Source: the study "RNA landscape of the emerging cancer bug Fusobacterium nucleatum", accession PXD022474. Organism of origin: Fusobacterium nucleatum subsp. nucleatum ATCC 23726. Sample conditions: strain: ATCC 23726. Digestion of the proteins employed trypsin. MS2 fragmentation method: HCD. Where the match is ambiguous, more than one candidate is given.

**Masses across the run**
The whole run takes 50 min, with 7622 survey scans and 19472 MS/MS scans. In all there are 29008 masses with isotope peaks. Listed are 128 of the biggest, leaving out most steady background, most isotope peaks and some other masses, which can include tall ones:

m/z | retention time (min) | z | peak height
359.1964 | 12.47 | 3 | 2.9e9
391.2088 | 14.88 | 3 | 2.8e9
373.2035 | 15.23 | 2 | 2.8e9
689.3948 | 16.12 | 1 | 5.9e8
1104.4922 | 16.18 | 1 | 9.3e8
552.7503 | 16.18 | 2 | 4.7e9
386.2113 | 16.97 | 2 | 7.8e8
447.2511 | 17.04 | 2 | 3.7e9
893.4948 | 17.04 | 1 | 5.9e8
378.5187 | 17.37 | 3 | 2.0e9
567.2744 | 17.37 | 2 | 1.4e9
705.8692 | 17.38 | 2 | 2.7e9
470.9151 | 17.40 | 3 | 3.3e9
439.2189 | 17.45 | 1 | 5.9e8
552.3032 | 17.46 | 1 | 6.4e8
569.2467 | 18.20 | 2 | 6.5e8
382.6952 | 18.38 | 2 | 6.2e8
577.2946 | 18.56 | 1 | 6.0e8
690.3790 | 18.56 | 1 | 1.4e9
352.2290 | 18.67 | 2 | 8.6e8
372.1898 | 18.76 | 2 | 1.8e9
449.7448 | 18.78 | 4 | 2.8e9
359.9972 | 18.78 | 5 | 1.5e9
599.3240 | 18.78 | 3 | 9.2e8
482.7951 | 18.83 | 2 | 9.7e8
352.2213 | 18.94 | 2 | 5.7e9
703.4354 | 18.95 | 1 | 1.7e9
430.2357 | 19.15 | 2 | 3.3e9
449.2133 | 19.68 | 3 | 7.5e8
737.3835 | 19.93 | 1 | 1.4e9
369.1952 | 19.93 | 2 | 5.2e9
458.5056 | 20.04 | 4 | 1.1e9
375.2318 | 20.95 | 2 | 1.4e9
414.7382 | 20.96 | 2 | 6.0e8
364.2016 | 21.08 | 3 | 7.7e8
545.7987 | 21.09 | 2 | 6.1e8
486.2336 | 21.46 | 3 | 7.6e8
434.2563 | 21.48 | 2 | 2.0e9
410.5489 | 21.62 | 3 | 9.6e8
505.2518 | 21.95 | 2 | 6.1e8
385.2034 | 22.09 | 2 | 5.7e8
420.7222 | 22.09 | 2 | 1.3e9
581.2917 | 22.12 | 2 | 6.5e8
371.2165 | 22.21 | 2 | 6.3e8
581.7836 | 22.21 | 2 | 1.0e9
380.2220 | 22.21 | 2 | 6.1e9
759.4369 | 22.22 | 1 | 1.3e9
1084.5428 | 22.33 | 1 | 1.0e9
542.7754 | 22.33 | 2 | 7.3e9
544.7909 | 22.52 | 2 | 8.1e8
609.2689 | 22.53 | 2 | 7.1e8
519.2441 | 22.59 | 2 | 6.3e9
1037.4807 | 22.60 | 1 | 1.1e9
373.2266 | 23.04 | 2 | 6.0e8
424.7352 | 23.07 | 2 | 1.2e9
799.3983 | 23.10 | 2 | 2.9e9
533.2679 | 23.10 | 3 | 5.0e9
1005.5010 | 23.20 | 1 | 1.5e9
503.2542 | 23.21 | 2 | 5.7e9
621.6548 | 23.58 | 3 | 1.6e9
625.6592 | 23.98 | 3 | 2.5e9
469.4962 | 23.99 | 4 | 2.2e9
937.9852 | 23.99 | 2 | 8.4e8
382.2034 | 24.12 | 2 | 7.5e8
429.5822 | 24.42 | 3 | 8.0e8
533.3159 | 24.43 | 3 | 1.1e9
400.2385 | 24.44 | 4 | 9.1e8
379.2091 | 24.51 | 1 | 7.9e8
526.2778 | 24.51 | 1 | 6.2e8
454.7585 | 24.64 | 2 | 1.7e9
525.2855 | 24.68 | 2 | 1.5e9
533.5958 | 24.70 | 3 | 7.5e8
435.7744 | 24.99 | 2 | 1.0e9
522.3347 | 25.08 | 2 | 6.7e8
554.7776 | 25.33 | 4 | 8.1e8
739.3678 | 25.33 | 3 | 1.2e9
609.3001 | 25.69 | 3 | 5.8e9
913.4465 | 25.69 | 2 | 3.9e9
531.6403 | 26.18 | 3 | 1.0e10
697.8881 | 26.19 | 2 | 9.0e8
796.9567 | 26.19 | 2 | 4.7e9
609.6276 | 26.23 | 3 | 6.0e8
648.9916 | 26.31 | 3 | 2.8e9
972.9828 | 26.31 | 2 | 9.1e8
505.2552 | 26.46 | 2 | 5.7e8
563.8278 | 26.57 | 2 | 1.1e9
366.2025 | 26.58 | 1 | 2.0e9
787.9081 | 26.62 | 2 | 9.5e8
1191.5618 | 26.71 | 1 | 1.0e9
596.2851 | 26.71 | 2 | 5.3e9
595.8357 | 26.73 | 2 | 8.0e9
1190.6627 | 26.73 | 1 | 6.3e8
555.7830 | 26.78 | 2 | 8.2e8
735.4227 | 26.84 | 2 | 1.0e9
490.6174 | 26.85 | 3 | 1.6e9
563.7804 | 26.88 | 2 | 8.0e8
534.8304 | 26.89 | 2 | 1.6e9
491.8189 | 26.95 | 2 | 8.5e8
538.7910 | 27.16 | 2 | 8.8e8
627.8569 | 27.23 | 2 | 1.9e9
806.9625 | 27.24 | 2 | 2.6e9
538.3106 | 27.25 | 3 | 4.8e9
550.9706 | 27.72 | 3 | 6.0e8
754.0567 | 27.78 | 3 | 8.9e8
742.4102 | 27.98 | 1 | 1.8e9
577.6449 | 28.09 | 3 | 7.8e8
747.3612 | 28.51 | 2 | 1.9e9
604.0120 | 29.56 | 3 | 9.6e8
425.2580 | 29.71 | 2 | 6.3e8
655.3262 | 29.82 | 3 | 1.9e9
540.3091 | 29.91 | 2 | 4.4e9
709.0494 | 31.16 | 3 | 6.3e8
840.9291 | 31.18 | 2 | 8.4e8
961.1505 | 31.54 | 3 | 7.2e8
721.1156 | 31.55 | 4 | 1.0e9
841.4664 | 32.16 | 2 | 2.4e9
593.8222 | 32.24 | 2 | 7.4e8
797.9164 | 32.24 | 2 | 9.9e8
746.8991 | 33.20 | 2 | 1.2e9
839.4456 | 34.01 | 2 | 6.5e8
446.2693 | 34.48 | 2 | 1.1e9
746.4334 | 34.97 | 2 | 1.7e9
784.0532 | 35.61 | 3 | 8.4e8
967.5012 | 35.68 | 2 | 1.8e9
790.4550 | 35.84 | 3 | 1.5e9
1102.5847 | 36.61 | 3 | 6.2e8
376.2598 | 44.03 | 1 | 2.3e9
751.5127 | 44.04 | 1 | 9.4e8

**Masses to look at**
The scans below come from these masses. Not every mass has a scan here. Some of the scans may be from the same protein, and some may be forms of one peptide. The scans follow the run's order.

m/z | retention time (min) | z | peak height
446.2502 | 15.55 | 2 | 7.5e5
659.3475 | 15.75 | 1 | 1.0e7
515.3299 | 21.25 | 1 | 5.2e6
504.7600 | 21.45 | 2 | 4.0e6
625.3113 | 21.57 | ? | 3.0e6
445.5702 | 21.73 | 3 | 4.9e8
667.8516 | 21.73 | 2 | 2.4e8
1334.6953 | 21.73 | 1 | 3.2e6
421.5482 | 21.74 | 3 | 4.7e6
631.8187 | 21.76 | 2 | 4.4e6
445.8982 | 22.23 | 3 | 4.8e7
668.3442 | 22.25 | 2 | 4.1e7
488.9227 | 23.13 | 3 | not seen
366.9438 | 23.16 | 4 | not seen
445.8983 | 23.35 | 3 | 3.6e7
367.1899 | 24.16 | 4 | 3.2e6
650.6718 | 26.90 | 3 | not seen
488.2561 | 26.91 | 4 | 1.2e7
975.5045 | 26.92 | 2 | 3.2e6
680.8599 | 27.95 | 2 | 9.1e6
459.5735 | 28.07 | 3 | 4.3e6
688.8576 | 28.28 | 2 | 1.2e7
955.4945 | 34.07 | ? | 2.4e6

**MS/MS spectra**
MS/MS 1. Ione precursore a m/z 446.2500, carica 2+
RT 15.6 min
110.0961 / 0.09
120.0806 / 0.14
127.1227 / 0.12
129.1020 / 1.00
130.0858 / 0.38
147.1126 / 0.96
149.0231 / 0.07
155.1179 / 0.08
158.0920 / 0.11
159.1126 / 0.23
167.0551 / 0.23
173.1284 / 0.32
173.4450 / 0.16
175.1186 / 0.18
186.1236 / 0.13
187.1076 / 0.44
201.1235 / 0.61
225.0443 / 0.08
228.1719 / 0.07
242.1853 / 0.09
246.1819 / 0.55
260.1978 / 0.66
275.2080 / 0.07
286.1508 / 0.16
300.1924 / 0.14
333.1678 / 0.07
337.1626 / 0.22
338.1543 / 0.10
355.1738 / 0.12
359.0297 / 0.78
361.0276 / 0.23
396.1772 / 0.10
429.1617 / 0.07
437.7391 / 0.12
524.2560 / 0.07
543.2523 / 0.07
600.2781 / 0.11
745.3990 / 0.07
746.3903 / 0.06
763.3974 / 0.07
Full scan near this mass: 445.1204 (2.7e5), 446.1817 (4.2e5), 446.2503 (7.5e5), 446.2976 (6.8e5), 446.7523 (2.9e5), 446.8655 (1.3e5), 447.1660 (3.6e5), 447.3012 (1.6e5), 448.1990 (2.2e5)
Best hit: (+26.02)-KEEFGKK (0.80); else another sequence or form (0.20)
Protein: 2-hydroxyglutaryl-CoA dehydratase D-component (hgdB, D5RC19), if the peptide is right
Matched peaks:
110.0961 / 0.09 "?"
120.0806 / 0.14 "imm(F)"
127.1227 / 0.12 "a1"
129.1020 / 1.00 "y1-H2O"
130.0858 / 0.38 "y1-NH3"
147.1126 / 0.96 "y1"
149.0231 / 0.07 "?"
155.1179 / 0.08 "b1"
158.0920 / 0.11 "?"
159.1126 / 0.23 "?"
167.0551 / 0.23 "?"
173.1284 / 0.32 "?"
173.4450 / 0.16 "?"
175.1186 / 0.18 "?"
186.1236 / 0.13 "?"
187.1076 / 0.44 "?"
201.1235 / 0.61 "?"
225.0443 / 0.08 "?"
228.1719 / 0.07 "?"
242.1853 / 0.09 "?"
246.1819 / 0.55 "?"
260.1978 / 0.66 "?"
275.2080 / 0.07 "y2"
286.1508 / 0.16 "?"
300.1924 / 0.14 "?"
333.1678 / 0.07 "?"
337.1626 / 0.22 "?"
338.1543 / 0.10 "?"
355.1738 / 0.12 "?"
359.0297 / 0.78 "?"
361.0276 / 0.23 "?"
396.1772 / 0.10 "b3-NH3"
429.1617 / 0.07 "?"
437.7391 / 0.12 "parent-NH3++"
524.2560 / 0.07 "?"
543.2523 / 0.07 "b4-NH3"
600.2781 / 0.11 "b5-NH3"
745.3990 / 0.07 "b6"
746.3903 / 0.06 "?"
763.3974 / 0.07 "?"

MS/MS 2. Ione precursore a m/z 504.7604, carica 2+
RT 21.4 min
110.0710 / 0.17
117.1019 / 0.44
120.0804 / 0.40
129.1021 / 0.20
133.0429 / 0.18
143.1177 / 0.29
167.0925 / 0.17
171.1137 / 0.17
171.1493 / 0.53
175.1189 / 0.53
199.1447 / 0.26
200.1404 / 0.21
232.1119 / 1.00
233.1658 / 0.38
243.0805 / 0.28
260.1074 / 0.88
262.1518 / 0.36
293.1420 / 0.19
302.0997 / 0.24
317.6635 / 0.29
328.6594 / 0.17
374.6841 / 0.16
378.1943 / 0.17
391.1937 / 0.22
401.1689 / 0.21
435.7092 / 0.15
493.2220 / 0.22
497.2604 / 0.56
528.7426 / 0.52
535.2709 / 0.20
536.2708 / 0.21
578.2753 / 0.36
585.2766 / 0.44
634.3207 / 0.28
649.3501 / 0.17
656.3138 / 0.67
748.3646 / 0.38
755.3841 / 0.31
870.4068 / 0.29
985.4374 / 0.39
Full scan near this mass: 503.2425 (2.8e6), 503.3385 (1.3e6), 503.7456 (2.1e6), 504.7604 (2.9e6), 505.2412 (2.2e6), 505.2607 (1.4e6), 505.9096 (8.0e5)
Best hit: FLNHGQHR (0.98)
Protein: 2-hydroxyglutaryl-CoA dehydratase D-component (hgdB, D5RC19)
Matched peaks:
110.0710 / 0.17 "imm(H)"
117.1019 / 0.44 "?"
120.0804 / 0.40 "imm(F)"
129.1021 / 0.20 "?"
133.0429 / 0.18 "?"
143.1177 / 0.29 "?"
167.0925 / 0.17 "?"
171.1137 / 0.17 "?"
171.1493 / 0.53 "?"
175.1189 / 0.53 "y1"
199.1447 / 0.26 "?"
200.1404 / 0.21 "?"
232.1119 / 1.00 "?"
233.1658 / 0.38 "a2"
243.0805 / 0.28 "?"
260.1074 / 0.88 "?"
262.1518 / 0.36 "?"
293.1420 / 0.19 "?"
302.0997 / 0.24 "?"
317.6635 / 0.29 "y5++"
328.6594 / 0.17 "?"
374.6841 / 0.16 "y6++"
378.1943 / 0.17 "?"
391.1937 / 0.22 "?"
401.1689 / 0.21 "?"
435.7092 / 0.15 "?"
493.2220 / 0.22 "?"
497.2604 / 0.56 "y4"
528.7426 / 0.52 "?"
535.2709 / 0.20 "?"
536.2708 / 0.21 "?"
578.2753 / 0.36 "?"
585.2766 / 0.44 "?"
634.3207 / 0.28 "y5"
649.3501 / 0.17 "?"
656.3138 / 0.67 "?"
748.3646 / 0.38 "y6"
755.3841 / 0.31 "?"
870.4068 / 0.29 "?"
985.4374 / 0.39 "?"

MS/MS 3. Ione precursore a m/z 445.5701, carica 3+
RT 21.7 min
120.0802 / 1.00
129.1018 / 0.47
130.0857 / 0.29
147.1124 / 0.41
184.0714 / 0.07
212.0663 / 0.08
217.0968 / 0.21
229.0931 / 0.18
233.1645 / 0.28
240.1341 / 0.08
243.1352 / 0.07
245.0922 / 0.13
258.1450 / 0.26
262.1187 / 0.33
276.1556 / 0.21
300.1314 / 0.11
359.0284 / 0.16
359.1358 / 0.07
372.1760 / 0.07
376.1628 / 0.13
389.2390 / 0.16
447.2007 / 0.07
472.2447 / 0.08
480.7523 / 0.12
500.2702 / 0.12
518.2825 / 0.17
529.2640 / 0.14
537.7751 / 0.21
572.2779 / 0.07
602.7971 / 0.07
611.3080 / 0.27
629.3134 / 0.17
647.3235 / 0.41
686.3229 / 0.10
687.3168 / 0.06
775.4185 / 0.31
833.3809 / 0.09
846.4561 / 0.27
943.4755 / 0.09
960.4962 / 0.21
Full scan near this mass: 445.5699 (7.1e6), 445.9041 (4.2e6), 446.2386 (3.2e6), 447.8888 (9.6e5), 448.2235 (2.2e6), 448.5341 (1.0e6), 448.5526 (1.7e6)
Best hit: IFNNAKEELEK (0.99)
Protein: 2-hydroxyglutaryl-CoA dehydratase D-component (hgdB, D5RC19)
Matched peaks:
120.0802 / 1.00 "imm(F)"
129.1018 / 0.47 "y1-H2O"
130.0857 / 0.29 "y1-NH3"
147.1124 / 0.41 "y1"
184.0714 / 0.07 "?"
212.0663 / 0.08 "?"
217.0968 / 0.21 "?"
229.0931 / 0.18 "int(NN)"
233.1645 / 0.28 "a2"
240.1341 / 0.08 "?"
243.1352 / 0.07 "int(EL)"
245.0922 / 0.13 "?"
258.1450 / 0.26 "y2-H2O"
262.1187 / 0.33 "int(FN)"
276.1556 / 0.21 "y2"
300.1314 / 0.11 "int(NNA)"
359.0284 / 0.16 "?"
359.1358 / 0.07 "?"
372.1760 / 0.07 "int(EEL)"
376.1628 / 0.13 "int(FNN)"
389.2390 / 0.16 "y3"
447.2007 / 0.07 "int(FNNA)"
472.2447 / 0.08 "y8-NH3++"
480.7523 / 0.12 "y8++"
500.2702 / 0.12 "y4-H2O"
518.2825 / 0.17 "y4"
529.2640 / 0.14 "y9-NH3++"
537.7751 / 0.21 "y9++"
572.2779 / 0.07 "?"
602.7971 / 0.07 "y10-NH3++"
611.3080 / 0.27 "y10++"
629.3134 / 0.17 "y5-H2O"
647.3235 / 0.41 "y5"
686.3229 / 0.10 "?"
687.3168 / 0.06 "?"
775.4185 / 0.31 "y6"
833.3809 / 0.09 "?"
846.4561 / 0.27 "y7"
943.4755 / 0.09 "y8-NH3"
960.4962 / 0.21 "y8"

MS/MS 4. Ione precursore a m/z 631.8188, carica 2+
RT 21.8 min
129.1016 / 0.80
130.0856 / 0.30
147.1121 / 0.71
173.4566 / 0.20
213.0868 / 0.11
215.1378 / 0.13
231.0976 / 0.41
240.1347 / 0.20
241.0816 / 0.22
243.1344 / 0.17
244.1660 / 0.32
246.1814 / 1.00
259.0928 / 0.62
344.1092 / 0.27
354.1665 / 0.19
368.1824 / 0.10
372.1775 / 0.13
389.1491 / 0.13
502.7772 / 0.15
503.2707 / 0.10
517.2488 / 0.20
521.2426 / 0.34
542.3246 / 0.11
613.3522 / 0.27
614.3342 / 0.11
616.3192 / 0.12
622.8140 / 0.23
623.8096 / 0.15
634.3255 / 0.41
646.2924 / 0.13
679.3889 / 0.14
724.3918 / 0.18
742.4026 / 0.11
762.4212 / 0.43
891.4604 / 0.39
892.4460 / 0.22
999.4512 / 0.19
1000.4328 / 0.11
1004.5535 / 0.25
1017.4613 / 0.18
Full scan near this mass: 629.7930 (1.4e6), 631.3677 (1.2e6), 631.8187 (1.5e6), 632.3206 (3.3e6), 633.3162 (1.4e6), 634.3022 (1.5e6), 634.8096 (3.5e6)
Best hit: EELEKIC(+57.02)DVK (0.99)
Protein: 2-hydroxyglutaryl-CoA dehydratase D-component (hgdB, D5RC19)
Matched peaks:
129.1016 / 0.80 "y1-H2O"
130.0856 / 0.30 "y1-NH3"
147.1121 / 0.71 "y1"
173.4566 / 0.20 "?"
213.0868 / 0.11 "?"
215.1378 / 0.13 "int(EL-CO)"
231.0976 / 0.41 "a2"
240.1347 / 0.20 "?"
241.0816 / 0.22 "b2-H2O"
243.1344 / 0.17 "int(EL)"
244.1660 / 0.32 "?"
246.1814 / 1.00 "y2"
259.0928 / 0.62 "b2"
344.1092 / 0.27 "?"
354.1665 / 0.19 "b3-H2O"
368.1824 / 0.10 "?"
372.1775 / 0.13 "b3"
389.1491 / 0.13 "int(IC(+57.02)D)"
502.7772 / 0.15 "y8++"
503.2707 / 0.10 "?"
517.2488 / 0.20 "int(KIC(+57.02)D)"
521.2426 / 0.34 "y4"
542.3246 / 0.11 "?"
613.3522 / 0.27 "?"
614.3342 / 0.11 "?"
616.3192 / 0.12 "y5-H2O"
622.8140 / 0.23 "parent-H2O++"
623.8096 / 0.15 "?"
634.3255 / 0.41 "y5"
646.2924 / 0.13 "?"
679.3889 / 0.14 "?"
724.3918 / 0.18 "b6-H2O"
742.4026 / 0.11 "b6"
762.4212 / 0.43 "y6"
891.4604 / 0.39 "y7"
892.4460 / 0.22 "?"
999.4512 / 0.19 "b8-H2O"
1000.4328 / 0.11 "b8-NH3"
1004.5535 / 0.25 "y8"
1017.4613 / 0.18 "b8"

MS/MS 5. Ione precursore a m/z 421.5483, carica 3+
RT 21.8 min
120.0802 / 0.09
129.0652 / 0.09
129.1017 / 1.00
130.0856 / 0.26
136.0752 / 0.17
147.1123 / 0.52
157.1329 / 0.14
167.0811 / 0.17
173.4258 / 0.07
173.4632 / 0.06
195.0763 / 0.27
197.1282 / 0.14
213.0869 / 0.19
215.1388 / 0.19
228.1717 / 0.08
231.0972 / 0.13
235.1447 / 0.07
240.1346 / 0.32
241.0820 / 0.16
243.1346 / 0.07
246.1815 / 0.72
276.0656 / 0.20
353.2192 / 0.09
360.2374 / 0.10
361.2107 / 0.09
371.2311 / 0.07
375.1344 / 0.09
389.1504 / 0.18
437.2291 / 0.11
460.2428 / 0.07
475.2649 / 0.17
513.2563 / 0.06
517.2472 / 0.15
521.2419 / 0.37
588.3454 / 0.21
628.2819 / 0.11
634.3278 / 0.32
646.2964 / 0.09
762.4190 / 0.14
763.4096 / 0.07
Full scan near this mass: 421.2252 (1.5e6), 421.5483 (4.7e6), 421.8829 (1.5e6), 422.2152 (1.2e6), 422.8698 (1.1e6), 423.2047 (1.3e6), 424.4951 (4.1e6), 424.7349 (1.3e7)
The same neutral mass as scan 4, at another charge and at about the same time. Shared peaks include scan 4's y1, y2, y4, y5 and y6.
Best hit: EELEKIC(+57.02)DVK (0.99)
Protein: 2-hydroxyglutaryl-CoA dehydratase D-component (hgdB, D5RC19)
Matched peaks:
120.0802 / 0.09 "?"
129.0652 / 0.09 "?"
129.1017 / 1.00 "y1-H2O"
130.0856 / 0.26 "y1-NH3"
136.0752 / 0.17 "?"
147.1123 / 0.52 "y1"
157.1329 / 0.14 "?"
167.0811 / 0.17 "?"
173.4258 / 0.07 "?"
173.4632 / 0.06 "?"
195.0763 / 0.27 "?"
197.1282 / 0.14 "?"
213.0869 / 0.19 "?"
215.1388 / 0.19 "?"
228.1717 / 0.08 "y2-H2O"
231.0972 / 0.13 "a2"
235.1447 / 0.07 "?"
240.1346 / 0.32 "?"
241.0820 / 0.16 "b2-H2O"
243.1346 / 0.07 "?"
246.1815 / 0.72 "y2"
276.0656 / 0.20 "?"
353.2192 / 0.09 "int(LEK-H2O)"
360.2374 / 0.10 "?"
361.2107 / 0.09 "y3"
371.2311 / 0.07 "int(LEK)"
375.1344 / 0.09 "int(C(+57.02)DV)"
389.1504 / 0.18 "int(IC(+57.02)D)"
437.2291 / 0.11 "y7-H2O++"
460.2428 / 0.07 "?"
475.2649 / 0.17 "?"
513.2563 / 0.06 "?"
517.2472 / 0.15 "int(KIC(+57.02)D)"
521.2419 / 0.37 "y4"
588.3454 / 0.21 "?"
628.2819 / 0.11 "?"
634.3278 / 0.32 "y5"
646.2964 / 0.09 "?"
762.4190 / 0.14 "y6"
763.4096 / 0.07 "?"

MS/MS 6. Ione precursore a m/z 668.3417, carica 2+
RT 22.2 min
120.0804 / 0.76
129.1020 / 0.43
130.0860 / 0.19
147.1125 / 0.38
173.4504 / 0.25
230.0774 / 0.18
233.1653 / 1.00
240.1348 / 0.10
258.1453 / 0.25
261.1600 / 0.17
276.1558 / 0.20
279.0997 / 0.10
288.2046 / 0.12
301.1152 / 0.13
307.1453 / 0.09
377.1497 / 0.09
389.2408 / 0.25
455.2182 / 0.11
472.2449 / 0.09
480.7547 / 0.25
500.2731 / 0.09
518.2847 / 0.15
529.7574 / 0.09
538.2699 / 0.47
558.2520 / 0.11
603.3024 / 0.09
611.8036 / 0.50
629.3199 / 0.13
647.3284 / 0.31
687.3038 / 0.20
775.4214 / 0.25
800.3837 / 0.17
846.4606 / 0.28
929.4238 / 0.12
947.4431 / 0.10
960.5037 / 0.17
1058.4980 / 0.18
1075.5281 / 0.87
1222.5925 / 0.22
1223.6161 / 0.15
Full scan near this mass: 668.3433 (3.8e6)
Compared with scan 3, this peptide measures about 0.98 Da heavier. Recurring here: that scan's y2, y3, y4, y5, y6, y7, y8 and y8++. Shifted by that mass, divided by the ion's charge: that scan's y9++ to 538.2699, y10++ to 611.8036.
Best hit: IFN(+0.98)NAKEELEK (0.99)
Protein: 2-hydroxyglutaryl-CoA dehydratase D-component (hgdB, D5RC19)
Matched peaks:
120.0804 / 0.76 "imm(F)"
129.1020 / 0.43 "y1-H2O"
130.0860 / 0.19 "y1-NH3"
147.1125 / 0.38 "y1"
173.4504 / 0.25 "?"
230.0774 / 0.18 "int(N(+0.98)N)"
233.1653 / 1.00 "a2"
240.1348 / 0.10 "?"
258.1453 / 0.25 "y2-H2O"
261.1600 / 0.17 "b2"
276.1558 / 0.20 "y2"
279.0997 / 0.10 "?"
288.2046 / 0.12 "?"
301.1152 / 0.13 "int(N(+0.98)NA)"
307.1453 / 0.09 "?"
377.1497 / 0.09 "int(FN(+0.98)N)"
389.2408 / 0.25 "y3"
455.2182 / 0.11 "?"
472.2449 / 0.09 "y8-NH3++"
480.7547 / 0.25 "y8++"
500.2731 / 0.09 "y4-H2O"
518.2847 / 0.15 "y4"
529.7574 / 0.09 "y9-NH3++"
538.2699 / 0.47 "y9++"
558.2520 / 0.11 "?"
603.3024 / 0.09 "?"
611.8036 / 0.50 "y10++"
629.3199 / 0.13 "y5-H2O"
647.3284 / 0.31 "y5"
687.3038 / 0.20 "?"
775.4214 / 0.25 "y6"
800.3837 / 0.17 "?"
846.4606 / 0.28 "y7"
929.4238 / 0.12 "?"
947.4431 / 0.10 "b8"
960.5037 / 0.17 "y8"
1058.4980 / 0.18 "y9-NH3"
1075.5281 / 0.87 "y9"
1222.5925 / 0.22 "y10"
1223.6161 / 0.15 "?"

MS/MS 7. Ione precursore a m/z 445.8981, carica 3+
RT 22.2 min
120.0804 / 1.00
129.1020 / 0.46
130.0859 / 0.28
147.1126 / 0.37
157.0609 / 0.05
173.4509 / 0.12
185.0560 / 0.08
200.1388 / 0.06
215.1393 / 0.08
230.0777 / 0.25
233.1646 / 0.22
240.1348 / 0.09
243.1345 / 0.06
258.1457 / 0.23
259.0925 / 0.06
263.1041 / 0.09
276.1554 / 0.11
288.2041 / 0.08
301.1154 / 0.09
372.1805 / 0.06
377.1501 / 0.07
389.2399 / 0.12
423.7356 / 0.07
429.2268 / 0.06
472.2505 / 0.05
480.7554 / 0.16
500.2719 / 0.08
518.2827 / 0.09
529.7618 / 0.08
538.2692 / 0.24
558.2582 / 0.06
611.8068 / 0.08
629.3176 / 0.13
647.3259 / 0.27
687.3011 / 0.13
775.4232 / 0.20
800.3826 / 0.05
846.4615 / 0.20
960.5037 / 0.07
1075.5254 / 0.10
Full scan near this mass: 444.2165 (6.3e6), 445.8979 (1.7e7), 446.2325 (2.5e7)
Same neutral mass as scan 6, at another charge and at about the same time. Recurring here: scan 6's y5, y6, y7, y8, y8++, y9, y9++ and y10++.
Best hit: IFN(+0.98)NAKEELEK (0.98)
Protein: 2-hydroxyglutaryl-CoA dehydratase D-component (hgdB, D5RC19)
Matched peaks:
120.0804 / 1.00 "imm(F)"
129.1020 / 0.46 "y1-H2O"
130.0859 / 0.28 "y1-NH3"
147.1126 / 0.37 "y1"
157.0609 / 0.05 "?"
173.4509 / 0.12 "?"
185.0560 / 0.08 "?"
200.1388 / 0.06 "int(AK)"
215.1393 / 0.08 "int(EL-CO)"
230.0777 / 0.25 "int(N(+0.98)N)"
233.1646 / 0.22 "a2"
240.1348 / 0.09 "?"
243.1345 / 0.06 "int(EL)"
258.1457 / 0.23 "y2-H2O"
259.0925 / 0.06 "int(EE)"
263.1041 / 0.09 "int(FN(+0.98))"
276.1554 / 0.11 "y2"
288.2041 / 0.08 "?"
301.1154 / 0.09 "int(N(+0.98)NA)"
372.1805 / 0.06 "int(EEL)"
377.1501 / 0.07 "int(FN(+0.98)N)"
389.2399 / 0.12 "y3"
423.7356 / 0.07 "y7++"
429.2268 / 0.06 "?"
472.2505 / 0.05 "?"
480.7554 / 0.16 "y8++"
500.2719 / 0.08 "y4-H2O"
518.2827 / 0.09 "y4"
529.7618 / 0.08 "y9-NH3++"
538.2692 / 0.24 "y9++"
558.2582 / 0.06 "?"
611.8068 / 0.08 "y10++"
629.3176 / 0.13 "y5-H2O"
647.3259 / 0.27 "y5"
687.3011 / 0.13 "?"
775.4232 / 0.20 "y6"
800.3826 / 0.05 "b7-H2O"
846.4615 / 0.20 "y7"
960.5037 / 0.07 "y8"
1075.5254 / 0.10 "y9"

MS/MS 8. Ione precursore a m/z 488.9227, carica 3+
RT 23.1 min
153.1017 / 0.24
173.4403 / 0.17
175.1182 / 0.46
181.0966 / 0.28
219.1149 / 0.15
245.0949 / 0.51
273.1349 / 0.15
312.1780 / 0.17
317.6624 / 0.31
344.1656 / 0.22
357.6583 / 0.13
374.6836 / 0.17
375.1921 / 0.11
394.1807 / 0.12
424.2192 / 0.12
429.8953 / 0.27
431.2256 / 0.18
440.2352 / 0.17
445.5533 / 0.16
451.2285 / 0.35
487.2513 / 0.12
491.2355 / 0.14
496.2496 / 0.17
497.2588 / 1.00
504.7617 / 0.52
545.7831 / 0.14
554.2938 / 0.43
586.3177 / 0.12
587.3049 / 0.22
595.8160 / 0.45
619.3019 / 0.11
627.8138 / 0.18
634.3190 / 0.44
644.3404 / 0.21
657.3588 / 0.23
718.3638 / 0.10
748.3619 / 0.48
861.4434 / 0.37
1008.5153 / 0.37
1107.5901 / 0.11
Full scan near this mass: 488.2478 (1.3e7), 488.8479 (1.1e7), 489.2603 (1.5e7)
Against scan 2, this peptide measures about 456.24 Da heavier. Recurring here: that scan's y1, y4, y5, y5++, y6 and y6++.
Best hit: IPM(+15.99)VFLNHGQHR (0.99)
Protein: 2-hydroxyglutaryl-CoA dehydratase D-component (hgdB, D5RC19)
Matched peaks:
153.1017 / 0.24 "?"
173.4403 / 0.17 "?"
175.1182 / 0.46 "y1"
181.0966 / 0.28 "?"
219.1149 / 0.15 "?"
245.0949 / 0.51 "int(PM(+15.99))"
273.1349 / 0.15 "?"
312.1780 / 0.17 "y2"
317.6624 / 0.31 "y5++"
344.1656 / 0.22 "int(PM(+15.99)V)"
357.6583 / 0.13 "?"
374.6836 / 0.17 "y6++"
375.1921 / 0.11 "?"
394.1807 / 0.12 "int(M(+15.99)VF)"
424.2192 / 0.12 "?"
429.8953 / 0.27 "?"
431.2256 / 0.18 "y7++"
440.2352 / 0.17 "y3"
445.5533 / 0.16 "?"
451.2285 / 0.35 "y11+++"
487.2513 / 0.12 "?"
491.2355 / 0.14 "int(PM(+15.99)VF)"
496.2496 / 0.17 "y8-NH3++"
497.2588 / 1.00 "y4"
504.7617 / 0.52 "y8++"
545.7831 / 0.14 "y9-NH3++"
554.2938 / 0.43 "y9++"
586.3177 / 0.12 "?"
587.3049 / 0.22 "?"
595.8160 / 0.45 "y10-CH4SO++"
619.3019 / 0.11 "y10-NH3++"
627.8138 / 0.18 "y10++"
634.3190 / 0.44 "y5"
644.3404 / 0.21 "?"
657.3588 / 0.23 "?"
718.3638 / 0.10 "int(PM(+15.99)VFLN)"
748.3619 / 0.48 "y6"
861.4434 / 0.37 "y7"
1008.5153 / 0.37 "y8"
1107.5901 / 0.11 "y9"

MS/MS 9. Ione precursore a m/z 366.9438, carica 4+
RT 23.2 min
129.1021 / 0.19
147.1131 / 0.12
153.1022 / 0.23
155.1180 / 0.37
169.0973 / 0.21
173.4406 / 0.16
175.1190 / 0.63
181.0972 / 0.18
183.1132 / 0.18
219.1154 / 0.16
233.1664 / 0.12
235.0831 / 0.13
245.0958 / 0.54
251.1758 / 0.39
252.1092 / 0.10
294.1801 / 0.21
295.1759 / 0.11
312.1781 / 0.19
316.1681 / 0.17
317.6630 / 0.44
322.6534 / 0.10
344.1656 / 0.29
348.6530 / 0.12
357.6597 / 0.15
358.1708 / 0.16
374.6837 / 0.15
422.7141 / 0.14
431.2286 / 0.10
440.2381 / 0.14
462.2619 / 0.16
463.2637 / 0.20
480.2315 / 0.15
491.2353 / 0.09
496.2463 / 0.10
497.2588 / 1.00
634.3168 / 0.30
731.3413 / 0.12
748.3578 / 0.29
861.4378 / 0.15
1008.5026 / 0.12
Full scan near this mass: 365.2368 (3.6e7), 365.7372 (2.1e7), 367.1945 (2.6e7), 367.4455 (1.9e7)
Same neutral mass as scan 8, in a different charge state and at about the same time. The peaks in common include that scan's y4, y5, y5++, y6, y6++, y7, y7++ and y8.
Best hit: IPM(+15.99)VFLNHGQHR (0.99)
Protein: 2-hydroxyglutaryl-CoA dehydratase D-component (hgdB, D5RC19)
Matched peaks:
129.1021 / 0.19 "?"
147.1131 / 0.12 "?"
153.1022 / 0.23 "?"
155.1180 / 0.37 "?"
169.0973 / 0.21 "?"
173.4406 / 0.16 "?"
175.1190 / 0.63 "y1"
181.0972 / 0.18 "?"
183.1132 / 0.18 "?"
219.1154 / 0.16 "?"
233.1664 / 0.12 "?"
235.0831 / 0.13 "?"
245.0958 / 0.54 "int(PM(+15.99))"
251.1758 / 0.39 "?"
252.1092 / 0.10 "int(NH)"
294.1801 / 0.21 "b3-CH4SO"
295.1759 / 0.11 "?"
312.1781 / 0.19 "y2"
316.1681 / 0.17 "?"
317.6630 / 0.44 "y5++"
322.6534 / 0.10 "?"
344.1656 / 0.29 "int(PM(+15.99)V)"
348.6530 / 0.12 "?"
357.6597 / 0.15 "?"
358.1708 / 0.16 "?"
374.6837 / 0.15 "y6++"
422.7141 / 0.14 "y7-NH3++"
431.2286 / 0.10 "y7++"
440.2381 / 0.14 "y3"
462.2619 / 0.16 "?"
463.2637 / 0.20 "?"
480.2315 / 0.15 "y4-NH3"
491.2353 / 0.09 "int(PM(+15.99)VF)"
496.2463 / 0.10 "y8-NH3++"
497.2588 / 1.00 "y4"
634.3168 / 0.30 "y5"
731.3413 / 0.12 "y6-NH3"
748.3578 / 0.29 "y6"
861.4378 / 0.15 "y7"
1008.5026 / 0.12 "y8"

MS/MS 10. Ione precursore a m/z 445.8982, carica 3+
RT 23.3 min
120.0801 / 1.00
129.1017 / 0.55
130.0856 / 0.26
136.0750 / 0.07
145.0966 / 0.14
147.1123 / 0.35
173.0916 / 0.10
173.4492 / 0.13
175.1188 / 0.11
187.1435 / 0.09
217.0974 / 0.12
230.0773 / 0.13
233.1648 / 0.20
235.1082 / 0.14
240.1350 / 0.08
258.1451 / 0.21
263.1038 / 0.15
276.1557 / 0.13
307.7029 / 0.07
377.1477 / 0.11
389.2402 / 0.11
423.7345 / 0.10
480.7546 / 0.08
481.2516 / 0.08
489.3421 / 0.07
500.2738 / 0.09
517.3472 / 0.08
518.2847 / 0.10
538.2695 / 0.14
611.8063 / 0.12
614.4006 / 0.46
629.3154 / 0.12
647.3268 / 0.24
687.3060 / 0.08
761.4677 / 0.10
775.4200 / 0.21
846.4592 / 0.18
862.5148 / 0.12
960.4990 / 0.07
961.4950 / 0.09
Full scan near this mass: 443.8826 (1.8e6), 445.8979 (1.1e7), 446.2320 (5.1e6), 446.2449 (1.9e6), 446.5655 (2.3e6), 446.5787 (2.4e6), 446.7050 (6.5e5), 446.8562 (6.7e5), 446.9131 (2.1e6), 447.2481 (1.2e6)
The same precursor as scan 7. The peaks in common include that scan's y5, y6, y7, y7++, y8, y8++, y9++ and y10++.
Best hit: IFN(+0.98)NAKEELEK (0.70); else IFNN(+0.98)AKEELEK (0.25)
Protein: 2-hydroxyglutaryl-CoA dehydratase D-component (hgdB, D5RC19)
Matched peaks, taking the likeliest candidate:
120.0801 / 1.00 "imm(F)"
129.1017 / 0.55 "y1-H2O"
130.0856 / 0.26 "y1-NH3"
136.0750 / 0.07 "?"
145.0966 / 0.14 "?"
147.1123 / 0.35 "y1"
173.0916 / 0.10 "?"
173.4492 / 0.13 "?"
175.1188 / 0.11 "?"
187.1435 / 0.09 "?"
217.0974 / 0.12 "?"
230.0773 / 0.13 "int(N(+0.98)N)"
233.1648 / 0.20 "a2"
235.1082 / 0.14 "int(FN(+0.98)-CO)"
240.1350 / 0.08 "?"
258.1451 / 0.21 "y2-H2O"
263.1038 / 0.15 "int(FN(+0.98))"
276.1557 / 0.13 "y2"
307.7029 / 0.07 "?"
377.1477 / 0.11 "int(FN(+0.98)N)"
389.2402 / 0.11 "y3"
423.7345 / 0.10 "y7++"
480.7546 / 0.08 "y8++"
481.2516 / 0.08 "y8++ iso1"
489.3421 / 0.07 "?"
500.2738 / 0.09 "y4-H2O"
517.3472 / 0.08 "?"
518.2847 / 0.10 "y4"
538.2695 / 0.14 "y9++"
611.8063 / 0.12 "y10++"
614.4006 / 0.46 "?"
629.3154 / 0.12 "y5-H2O"
647.3268 / 0.24 "y5"
687.3060 / 0.08 "?"
761.4677 / 0.10 "?"
775.4200 / 0.21 "y6"
846.4592 / 0.18 "y7"
862.5148 / 0.12 "?"
960.4990 / 0.07 "y8"
961.4950 / 0.09 "?"

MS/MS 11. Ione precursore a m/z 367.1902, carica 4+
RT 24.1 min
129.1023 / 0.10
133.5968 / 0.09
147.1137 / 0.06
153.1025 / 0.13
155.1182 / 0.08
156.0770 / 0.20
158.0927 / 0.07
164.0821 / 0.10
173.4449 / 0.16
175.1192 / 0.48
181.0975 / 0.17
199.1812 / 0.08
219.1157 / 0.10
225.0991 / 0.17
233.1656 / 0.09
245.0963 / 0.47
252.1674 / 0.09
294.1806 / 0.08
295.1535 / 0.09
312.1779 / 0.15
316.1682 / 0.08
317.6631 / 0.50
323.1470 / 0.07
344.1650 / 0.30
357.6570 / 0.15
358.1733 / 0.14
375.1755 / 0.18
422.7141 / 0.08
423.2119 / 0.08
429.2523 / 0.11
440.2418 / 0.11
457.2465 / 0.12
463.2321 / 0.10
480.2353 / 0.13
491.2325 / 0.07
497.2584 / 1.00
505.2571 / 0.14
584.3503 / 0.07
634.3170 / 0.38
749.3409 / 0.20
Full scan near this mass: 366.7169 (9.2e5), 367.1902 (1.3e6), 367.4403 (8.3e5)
Compared with scan 8, this peptide measures about 0.99 Da heavier. The peaks in common include that scan's y1, y2, y3, y4, y5 and y5++. Moved by the same mass, divided by the ion's charge: that scan's y6 to 749.3409, y6++ to 375.1755, y8++ to 505.2571.
Best hit: IPM(+15.99)VFLN(+0.98)HGQHR (0.95)
Protein: 2-hydroxyglutaryl-CoA dehydratase D-component (hgdB, D5RC19)
Matched peaks:
129.1023 / 0.10 "?"
133.5968 / 0.09 "?"
147.1137 / 0.06 "?"
153.1025 / 0.13 "?"
155.1182 / 0.08 "?"
156.0770 / 0.20 "?"
158.0927 / 0.07 "y1-NH3"
164.0821 / 0.10 "?"
173.4449 / 0.16 "?"
175.1192 / 0.48 "y1"
181.0975 / 0.17 "?"
199.1812 / 0.08 "?"
219.1157 / 0.10 "?"
225.0991 / 0.17 "?"
233.1656 / 0.09 "?"
245.0963 / 0.47 "int(PM(+15.99))"
252.1674 / 0.09 "?"
294.1806 / 0.08 "b3-CH4SO"
295.1535 / 0.09 "y2-NH3"
312.1779 / 0.15 "y2"
316.1682 / 0.08 "?"
317.6631 / 0.50 "y5++"
323.1470 / 0.07 "int(HGQ)"
344.1650 / 0.30 "int(PM(+15.99)V)"
357.6570 / 0.15 "?"
358.1733 / 0.14 "b3"
375.1755 / 0.18 "y6++"
422.7141 / 0.08 "?"
423.2119 / 0.08 "y3-NH3"
429.2523 / 0.11 "a4"
440.2418 / 0.11 "y3"
457.2465 / 0.12 "b4"
463.2321 / 0.10 "?"
480.2353 / 0.13 "y4-NH3"
491.2325 / 0.07 "int(PM(+15.99)VF)"
497.2584 / 1.00 "y4"
505.2571 / 0.14 "y8++"
584.3503 / 0.07 "?"
634.3170 / 0.38 "y5"
749.3409 / 0.20 "y6"

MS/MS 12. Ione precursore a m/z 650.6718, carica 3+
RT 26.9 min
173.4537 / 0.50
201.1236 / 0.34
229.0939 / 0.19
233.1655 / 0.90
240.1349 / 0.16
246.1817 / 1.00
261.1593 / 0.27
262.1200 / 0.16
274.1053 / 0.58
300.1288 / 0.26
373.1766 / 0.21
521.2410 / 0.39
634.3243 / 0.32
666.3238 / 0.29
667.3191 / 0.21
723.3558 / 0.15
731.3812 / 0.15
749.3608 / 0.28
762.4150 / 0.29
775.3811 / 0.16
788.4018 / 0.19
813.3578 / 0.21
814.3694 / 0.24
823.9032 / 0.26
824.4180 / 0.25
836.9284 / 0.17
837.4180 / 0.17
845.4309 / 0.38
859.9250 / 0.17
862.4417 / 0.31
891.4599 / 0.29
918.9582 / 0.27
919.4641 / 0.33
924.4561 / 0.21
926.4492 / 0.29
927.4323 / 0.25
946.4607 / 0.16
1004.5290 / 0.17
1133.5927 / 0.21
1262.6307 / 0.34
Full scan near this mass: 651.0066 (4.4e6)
Against scan 3, the neutral mass is about 615.31 Da heavier. Moved by the same mass: that scan's y1 to 762.4150 (y6 here), y2 to 891.4599 (y7 here), y3 to 1004.5290 (y8 here), y4 to 1133.5927 (y9 here), y5 to 1262.6307 (y10 here).
Best hit: IFNNAKEELEKIC(+57.02)DVK (0.99)
Protein: 2-hydroxyglutaryl-CoA dehydratase D-component (hgdB, D5RC19)
Matched peaks:
173.4537 / 0.50 "?"
201.1236 / 0.34 "?"
229.0939 / 0.19 "int(NN)"
233.1655 / 0.90 "a2"
240.1349 / 0.16 "?"
246.1817 / 1.00 "y2"
261.1593 / 0.27 "b2"
262.1200 / 0.16 "int(FN)"
274.1053 / 0.58 "?"
300.1288 / 0.26 "int(NNA)"
373.1766 / 0.21 "?"
521.2410 / 0.39 "y4"
634.3243 / 0.32 "y5"
666.3238 / 0.29 "?"
667.3191 / 0.21 "?"
723.3558 / 0.15 "?"
731.3812 / 0.15 "y12++"
749.3608 / 0.28 "?"
762.4150 / 0.29 "y6"
775.3811 / 0.16 "?"
788.4018 / 0.19 "y13++"
813.3578 / 0.21 "?"
814.3694 / 0.24 "?"
823.9032 / 0.26 "?"
824.4180 / 0.25 "?"
836.9284 / 0.17 "y14-NH3++"
837.4180 / 0.17 "?"
845.4309 / 0.38 "y14++"
859.9250 / 0.17 "?"
862.4417 / 0.31 "?"
891.4599 / 0.29 "y7"
918.9582 / 0.27 "y15++"
919.4641 / 0.33 "y15++ iso1"
924.4561 / 0.21 "?"
926.4492 / 0.29 "?"
927.4323 / 0.25 "?"
946.4607 / 0.16 "b8"
1004.5290 / 0.17 "y8"
1133.5927 / 0.21 "y9"
1262.6307 / 0.34 "y10"

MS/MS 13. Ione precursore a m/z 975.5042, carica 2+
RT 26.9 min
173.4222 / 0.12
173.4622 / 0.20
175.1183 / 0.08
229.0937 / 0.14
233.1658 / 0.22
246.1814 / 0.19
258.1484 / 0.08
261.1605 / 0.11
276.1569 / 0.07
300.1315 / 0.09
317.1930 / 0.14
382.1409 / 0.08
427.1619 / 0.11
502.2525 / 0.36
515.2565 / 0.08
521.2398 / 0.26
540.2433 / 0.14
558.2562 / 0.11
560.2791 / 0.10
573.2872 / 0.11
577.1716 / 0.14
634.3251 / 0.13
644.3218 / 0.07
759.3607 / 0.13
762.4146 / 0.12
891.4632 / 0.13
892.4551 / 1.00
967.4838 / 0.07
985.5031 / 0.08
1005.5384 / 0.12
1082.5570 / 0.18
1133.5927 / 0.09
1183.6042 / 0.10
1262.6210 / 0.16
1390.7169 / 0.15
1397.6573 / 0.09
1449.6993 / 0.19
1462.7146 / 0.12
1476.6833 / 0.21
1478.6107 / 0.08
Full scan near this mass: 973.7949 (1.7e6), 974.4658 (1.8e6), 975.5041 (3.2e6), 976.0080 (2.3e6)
The same neutral mass as scan 12, at another charge and at about the same time. Recurring here: that scan's b2, y2, y4, y5, y6, y7, y9 and y10.
Best hit: IFNNAKEELEKIC(+57.02)DVK (0.99)
Protein: 2-hydroxyglutaryl-CoA dehydratase D-component (hgdB, D5RC19)
Matched peaks:
173.4222 / 0.12 "?"
173.4622 / 0.20 "?"
175.1183 / 0.08 "?"
229.0937 / 0.14 "?"
233.1658 / 0.22 "a2"
246.1814 / 0.19 "y2"
258.1484 / 0.08 "?"
261.1605 / 0.11 "b2"
276.1569 / 0.07 "?"
300.1315 / 0.09 "int(NNA)"
317.1930 / 0.14 "?"
382.1409 / 0.08 "?"
427.1619 / 0.11 "?"
502.2525 / 0.36 "?"
515.2565 / 0.08 "?"
521.2398 / 0.26 "y4"
540.2433 / 0.14 "?"
558.2562 / 0.11 "?"
560.2791 / 0.10 "b5"
573.2872 / 0.11 "?"
577.1716 / 0.14 "?"
634.3251 / 0.13 "y5"
644.3218 / 0.07 "?"
759.3607 / 0.13 "?"
762.4146 / 0.12 "y6"
891.4632 / 0.13 "y7"
892.4551 / 1.00 "?"
967.4838 / 0.07 "?"
985.5031 / 0.08 "?"
1005.5384 / 0.12 "?"
1082.5570 / 0.18 "?"
1133.5927 / 0.09 "y9"
1183.6042 / 0.10 "?"
1262.6210 / 0.16 "y10"
1390.7169 / 0.15 "y11"
1397.6573 / 0.09 "?"
1449.6993 / 0.19 "?"
1462.7146 / 0.12 "?"
1476.6833 / 0.21 "?"
1478.6107 / 0.08 "?"

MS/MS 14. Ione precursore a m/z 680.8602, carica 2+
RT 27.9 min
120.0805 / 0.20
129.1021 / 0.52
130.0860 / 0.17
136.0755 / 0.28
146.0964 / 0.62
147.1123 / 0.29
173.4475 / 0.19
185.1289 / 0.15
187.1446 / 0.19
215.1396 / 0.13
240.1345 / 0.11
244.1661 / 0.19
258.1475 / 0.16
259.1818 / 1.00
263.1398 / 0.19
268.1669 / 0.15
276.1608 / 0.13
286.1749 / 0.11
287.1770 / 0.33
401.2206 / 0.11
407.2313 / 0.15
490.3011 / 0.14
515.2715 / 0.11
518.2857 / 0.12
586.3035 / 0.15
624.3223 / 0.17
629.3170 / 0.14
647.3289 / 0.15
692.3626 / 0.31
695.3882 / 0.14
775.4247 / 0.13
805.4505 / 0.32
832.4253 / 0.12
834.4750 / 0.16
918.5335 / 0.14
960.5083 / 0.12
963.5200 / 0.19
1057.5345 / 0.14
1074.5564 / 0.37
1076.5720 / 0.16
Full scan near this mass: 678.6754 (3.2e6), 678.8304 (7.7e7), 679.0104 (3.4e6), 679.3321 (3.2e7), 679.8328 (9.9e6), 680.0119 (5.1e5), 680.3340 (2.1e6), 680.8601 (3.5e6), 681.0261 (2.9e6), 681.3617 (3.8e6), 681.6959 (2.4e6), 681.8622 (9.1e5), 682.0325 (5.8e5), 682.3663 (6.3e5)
Relative to scan 3, the neutral mass is about 26.02 Da heavier. The peaks in common include scan 3's y1, y2, y4, y5, y6 and y8.
Best hit: (+26.02)-IFNNAKEELEK (0.80); else another sequence or form (0.20)
Protein: 2-hydroxyglutaryl-CoA dehydratase D-component (hgdB, D5RC19), if the peptide is right
Matched peaks:
120.0805 / 0.20 "imm(F)"
129.1021 / 0.52 "y1-H2O"
130.0860 / 0.17 "y1-NH3"
136.0755 / 0.28 "?"
146.0964 / 0.62 "?"
147.1123 / 0.29 "y1"
173.4475 / 0.19 "?"
185.1289 / 0.15 "?"
187.1446 / 0.19 "?"
215.1396 / 0.13 "?"
240.1345 / 0.11 "?"
244.1661 / 0.19 "?"
258.1475 / 0.16 "y2-H2O"
259.1818 / 1.00 "a2"
263.1398 / 0.19 "?"
268.1669 / 0.15 "?"
276.1608 / 0.13 "y2"
286.1749 / 0.11 "?"
287.1770 / 0.33 "b2"
401.2206 / 0.11 "b3"
407.2313 / 0.15 "?"
490.3011 / 0.14 "?"
515.2715 / 0.11 "?"
518.2857 / 0.12 "y4"
586.3035 / 0.15 "b5"
624.3223 / 0.17 "?"
629.3170 / 0.14 "y5-H2O"
647.3289 / 0.15 "y5"
692.3626 / 0.31 "?"
695.3882 / 0.14 "?"
775.4247 / 0.13 "y6"
805.4505 / 0.32 "?"
832.4253 / 0.12 "?"
834.4750 / 0.16 "?"
918.5335 / 0.14 "?"
960.5083 / 0.12 "y8"
963.5200 / 0.19 "?"
1057.5345 / 0.14 "y9-NH3"
1074.5564 / 0.37 "y9"
1076.5720 / 0.16 "?"

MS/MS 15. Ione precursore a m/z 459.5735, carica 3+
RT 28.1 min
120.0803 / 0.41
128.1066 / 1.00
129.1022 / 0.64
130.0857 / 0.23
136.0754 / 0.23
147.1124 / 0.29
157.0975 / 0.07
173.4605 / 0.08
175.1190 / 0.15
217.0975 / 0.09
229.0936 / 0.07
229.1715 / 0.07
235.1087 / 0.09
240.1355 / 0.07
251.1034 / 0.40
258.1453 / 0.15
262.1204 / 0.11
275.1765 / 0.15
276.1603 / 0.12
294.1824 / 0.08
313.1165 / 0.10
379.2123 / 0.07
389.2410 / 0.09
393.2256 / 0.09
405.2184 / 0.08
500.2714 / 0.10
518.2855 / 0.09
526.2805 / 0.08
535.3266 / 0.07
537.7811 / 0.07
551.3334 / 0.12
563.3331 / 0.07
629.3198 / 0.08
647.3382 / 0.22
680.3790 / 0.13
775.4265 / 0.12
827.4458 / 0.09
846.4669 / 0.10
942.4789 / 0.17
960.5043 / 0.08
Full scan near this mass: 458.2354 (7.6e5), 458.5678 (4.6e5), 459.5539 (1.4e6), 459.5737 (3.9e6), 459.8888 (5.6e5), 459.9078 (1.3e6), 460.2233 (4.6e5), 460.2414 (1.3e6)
Relative to scan 3, the neutral mass is about 42.01 Da heavier. Shared peaks include scan 3's y2, y3, y4, y5, y6, y7, y8 and y9++.
Best hit: (+42.01)-IFNNAKEELEK (0.85); else another sequence or form (0.15)
Protein: 2-hydroxyglutaryl-CoA dehydratase D-component (hgdB, D5RC19)
Matched peaks:
120.0803 / 0.41 "imm(F)"
128.1066 / 1.00 "a1"
129.1022 / 0.64 "y1-H2O"
130.0857 / 0.23 "y1-NH3"
136.0754 / 0.23 "?"
147.1124 / 0.29 "y1"
157.0975 / 0.07 "?"
173.4605 / 0.08 "?"
175.1190 / 0.15 "?"
217.0975 / 0.09 "?"
229.0936 / 0.07 "int(NN)"
229.1715 / 0.07 "?"
235.1087 / 0.09 "?"
240.1355 / 0.07 "?"
251.1034 / 0.40 "?"
258.1453 / 0.15 "y2-H2O"
262.1204 / 0.11 "int(FN)"
275.1765 / 0.15 "a2"
276.1603 / 0.12 "y2"
294.1824 / 0.08 "?"
313.1165 / 0.10 "?"
379.2123 / 0.07 "y6-H2O++"
389.2410 / 0.09 "y3"
393.2256 / 0.09 "?"
405.2184 / 0.08 "?"
500.2714 / 0.10 "y4-H2O"
518.2855 / 0.09 "y4"
526.2805 / 0.08 "?"
535.3266 / 0.07 "?"
537.7811 / 0.07 "y9++"
551.3334 / 0.12 "?"
563.3331 / 0.07 "?"
629.3198 / 0.08 "y5-H2O"
647.3382 / 0.22 "y5"
680.3790 / 0.13 "?"
775.4265 / 0.12 "y6"
827.4458 / 0.09 "?"
846.4669 / 0.10 "y7"
942.4789 / 0.17 "y8-H2O"
960.5043 / 0.08 "y8"

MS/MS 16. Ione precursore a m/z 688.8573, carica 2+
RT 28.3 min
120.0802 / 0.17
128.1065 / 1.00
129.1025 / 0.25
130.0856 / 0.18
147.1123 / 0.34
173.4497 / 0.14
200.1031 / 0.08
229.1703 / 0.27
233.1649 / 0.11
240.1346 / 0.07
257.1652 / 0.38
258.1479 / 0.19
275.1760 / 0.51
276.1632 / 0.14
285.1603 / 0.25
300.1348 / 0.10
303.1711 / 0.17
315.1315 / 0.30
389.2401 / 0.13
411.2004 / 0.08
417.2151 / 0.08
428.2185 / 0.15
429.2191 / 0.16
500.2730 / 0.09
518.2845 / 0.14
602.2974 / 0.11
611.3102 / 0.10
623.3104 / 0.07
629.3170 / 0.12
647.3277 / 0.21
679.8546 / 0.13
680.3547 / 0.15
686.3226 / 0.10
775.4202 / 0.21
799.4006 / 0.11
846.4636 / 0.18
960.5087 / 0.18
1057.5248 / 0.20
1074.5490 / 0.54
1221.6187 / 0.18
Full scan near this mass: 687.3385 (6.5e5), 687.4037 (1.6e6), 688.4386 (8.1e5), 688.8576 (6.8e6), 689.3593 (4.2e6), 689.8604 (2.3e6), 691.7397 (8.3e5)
Same neutral mass as scan 15, at another charge and at about the same time. Recurring here: that scan's y1, y3, y4, y5, y6, y7 and y8.
Best hit: (+42.01)-IFNNAKEELEK (0.90)
Protein: 2-hydroxyglutaryl-CoA dehydratase D-component (hgdB, D5RC19)
Matched peaks:
120.0802 / 0.17 "imm(F)"
128.1065 / 1.00 "a1"
129.1025 / 0.25 "y1-H2O"
130.0856 / 0.18 "y1-NH3"
147.1123 / 0.34 "y1"
173.4497 / 0.14 "?"
200.1031 / 0.08 "?"
229.1703 / 0.27 "?"
233.1649 / 0.11 "?"
240.1346 / 0.07 "?"
257.1652 / 0.38 "?"
258.1479 / 0.19 "y2-H2O"
275.1760 / 0.51 "a2"
276.1632 / 0.14 "?"
285.1603 / 0.25 "b2-H2O"
300.1348 / 0.10 "?"
303.1711 / 0.17 "b2"
315.1315 / 0.30 "?"
389.2401 / 0.13 "y3"
411.2004 / 0.08 "?"
417.2151 / 0.08 "b3"
428.2185 / 0.15 "?"
429.2191 / 0.16 "?"
500.2730 / 0.09 "y4-H2O"
518.2845 / 0.14 "y4"
602.2974 / 0.11 "b5"
611.3102 / 0.10 "y10++"
623.3104 / 0.07 "?"
629.3170 / 0.12 "y5-H2O"
647.3277 / 0.21 "y5"
679.8546 / 0.13 "parent-H2O++"
680.3547 / 0.15 "parent-NH3++"
686.3226 / 0.10 "?"
775.4202 / 0.21 "y6"
799.4006 / 0.11 "?"
846.4636 / 0.18 "y7"
960.5087 / 0.18 "y8"
1057.5248 / 0.20 "y9-NH3"
1074.5490 / 0.54 "y9"
1221.6187 / 0.18 "y10"

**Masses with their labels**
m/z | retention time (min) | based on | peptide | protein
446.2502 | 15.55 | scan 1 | (+26.02)-KEEFGKK (uncertain) | hgdB, if the peptide is right
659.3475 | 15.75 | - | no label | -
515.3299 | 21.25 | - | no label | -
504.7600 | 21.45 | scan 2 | FLNHGQHR | hgdB
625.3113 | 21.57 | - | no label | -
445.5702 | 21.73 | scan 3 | IFNNAKEELEK | hgdB
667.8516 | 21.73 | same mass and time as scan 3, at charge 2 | IFNNAKEELEK | hgdB
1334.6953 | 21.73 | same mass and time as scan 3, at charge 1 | IFNNAKEELEK | hgdB
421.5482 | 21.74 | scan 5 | EELEKIC(+57.02)DVK | hgdB
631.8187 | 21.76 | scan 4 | EELEKIC(+57.02)DVK | hgdB
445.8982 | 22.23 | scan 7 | IFN(+0.98)NAKEELEK | hgdB
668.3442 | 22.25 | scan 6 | IFN(+0.98)NAKEELEK | hgdB
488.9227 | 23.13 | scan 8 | IPM(+15.99)VFLNHGQHR | hgdB
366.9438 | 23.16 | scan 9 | IPM(+15.99)VFLNHGQHR | hgdB
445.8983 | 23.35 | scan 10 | IFN(+0.98)NAKEELEK (site uncertain) | hgdB
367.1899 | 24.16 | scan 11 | IPM(+15.99)VFLN(+0.98)HGQHR | hgdB
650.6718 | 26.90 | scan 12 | IFNNAKEELEKIC(+57.02)DVK | hgdB
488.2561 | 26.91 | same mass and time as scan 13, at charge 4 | IFNNAKEELEKIC(+57.02)DVK | hgdB
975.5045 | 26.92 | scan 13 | IFNNAKEELEKIC(+57.02)DVK | hgdB
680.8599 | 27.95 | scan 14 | (+26.02)-IFNNAKEELEK (uncertain) | hgdB, if the peptide is right
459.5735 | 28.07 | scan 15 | (+42.01)-IFNNAKEELEK | hgdB
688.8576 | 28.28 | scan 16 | (+42.01)-IFNNAKEELEK | hgdB
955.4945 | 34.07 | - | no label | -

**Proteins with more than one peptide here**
- Scans 2, 3, 4, 5, 6, 7, 8, 9, 10, 11, 12, 13, 15 and 16: 5 peptides of 2-hydroxyglutaryl-CoA dehydratase D-component (hgdB, D5RC19). These scans cover residues 119-130 and 142-157 of its 382 residues. Scans 1 and 14 may belong here too.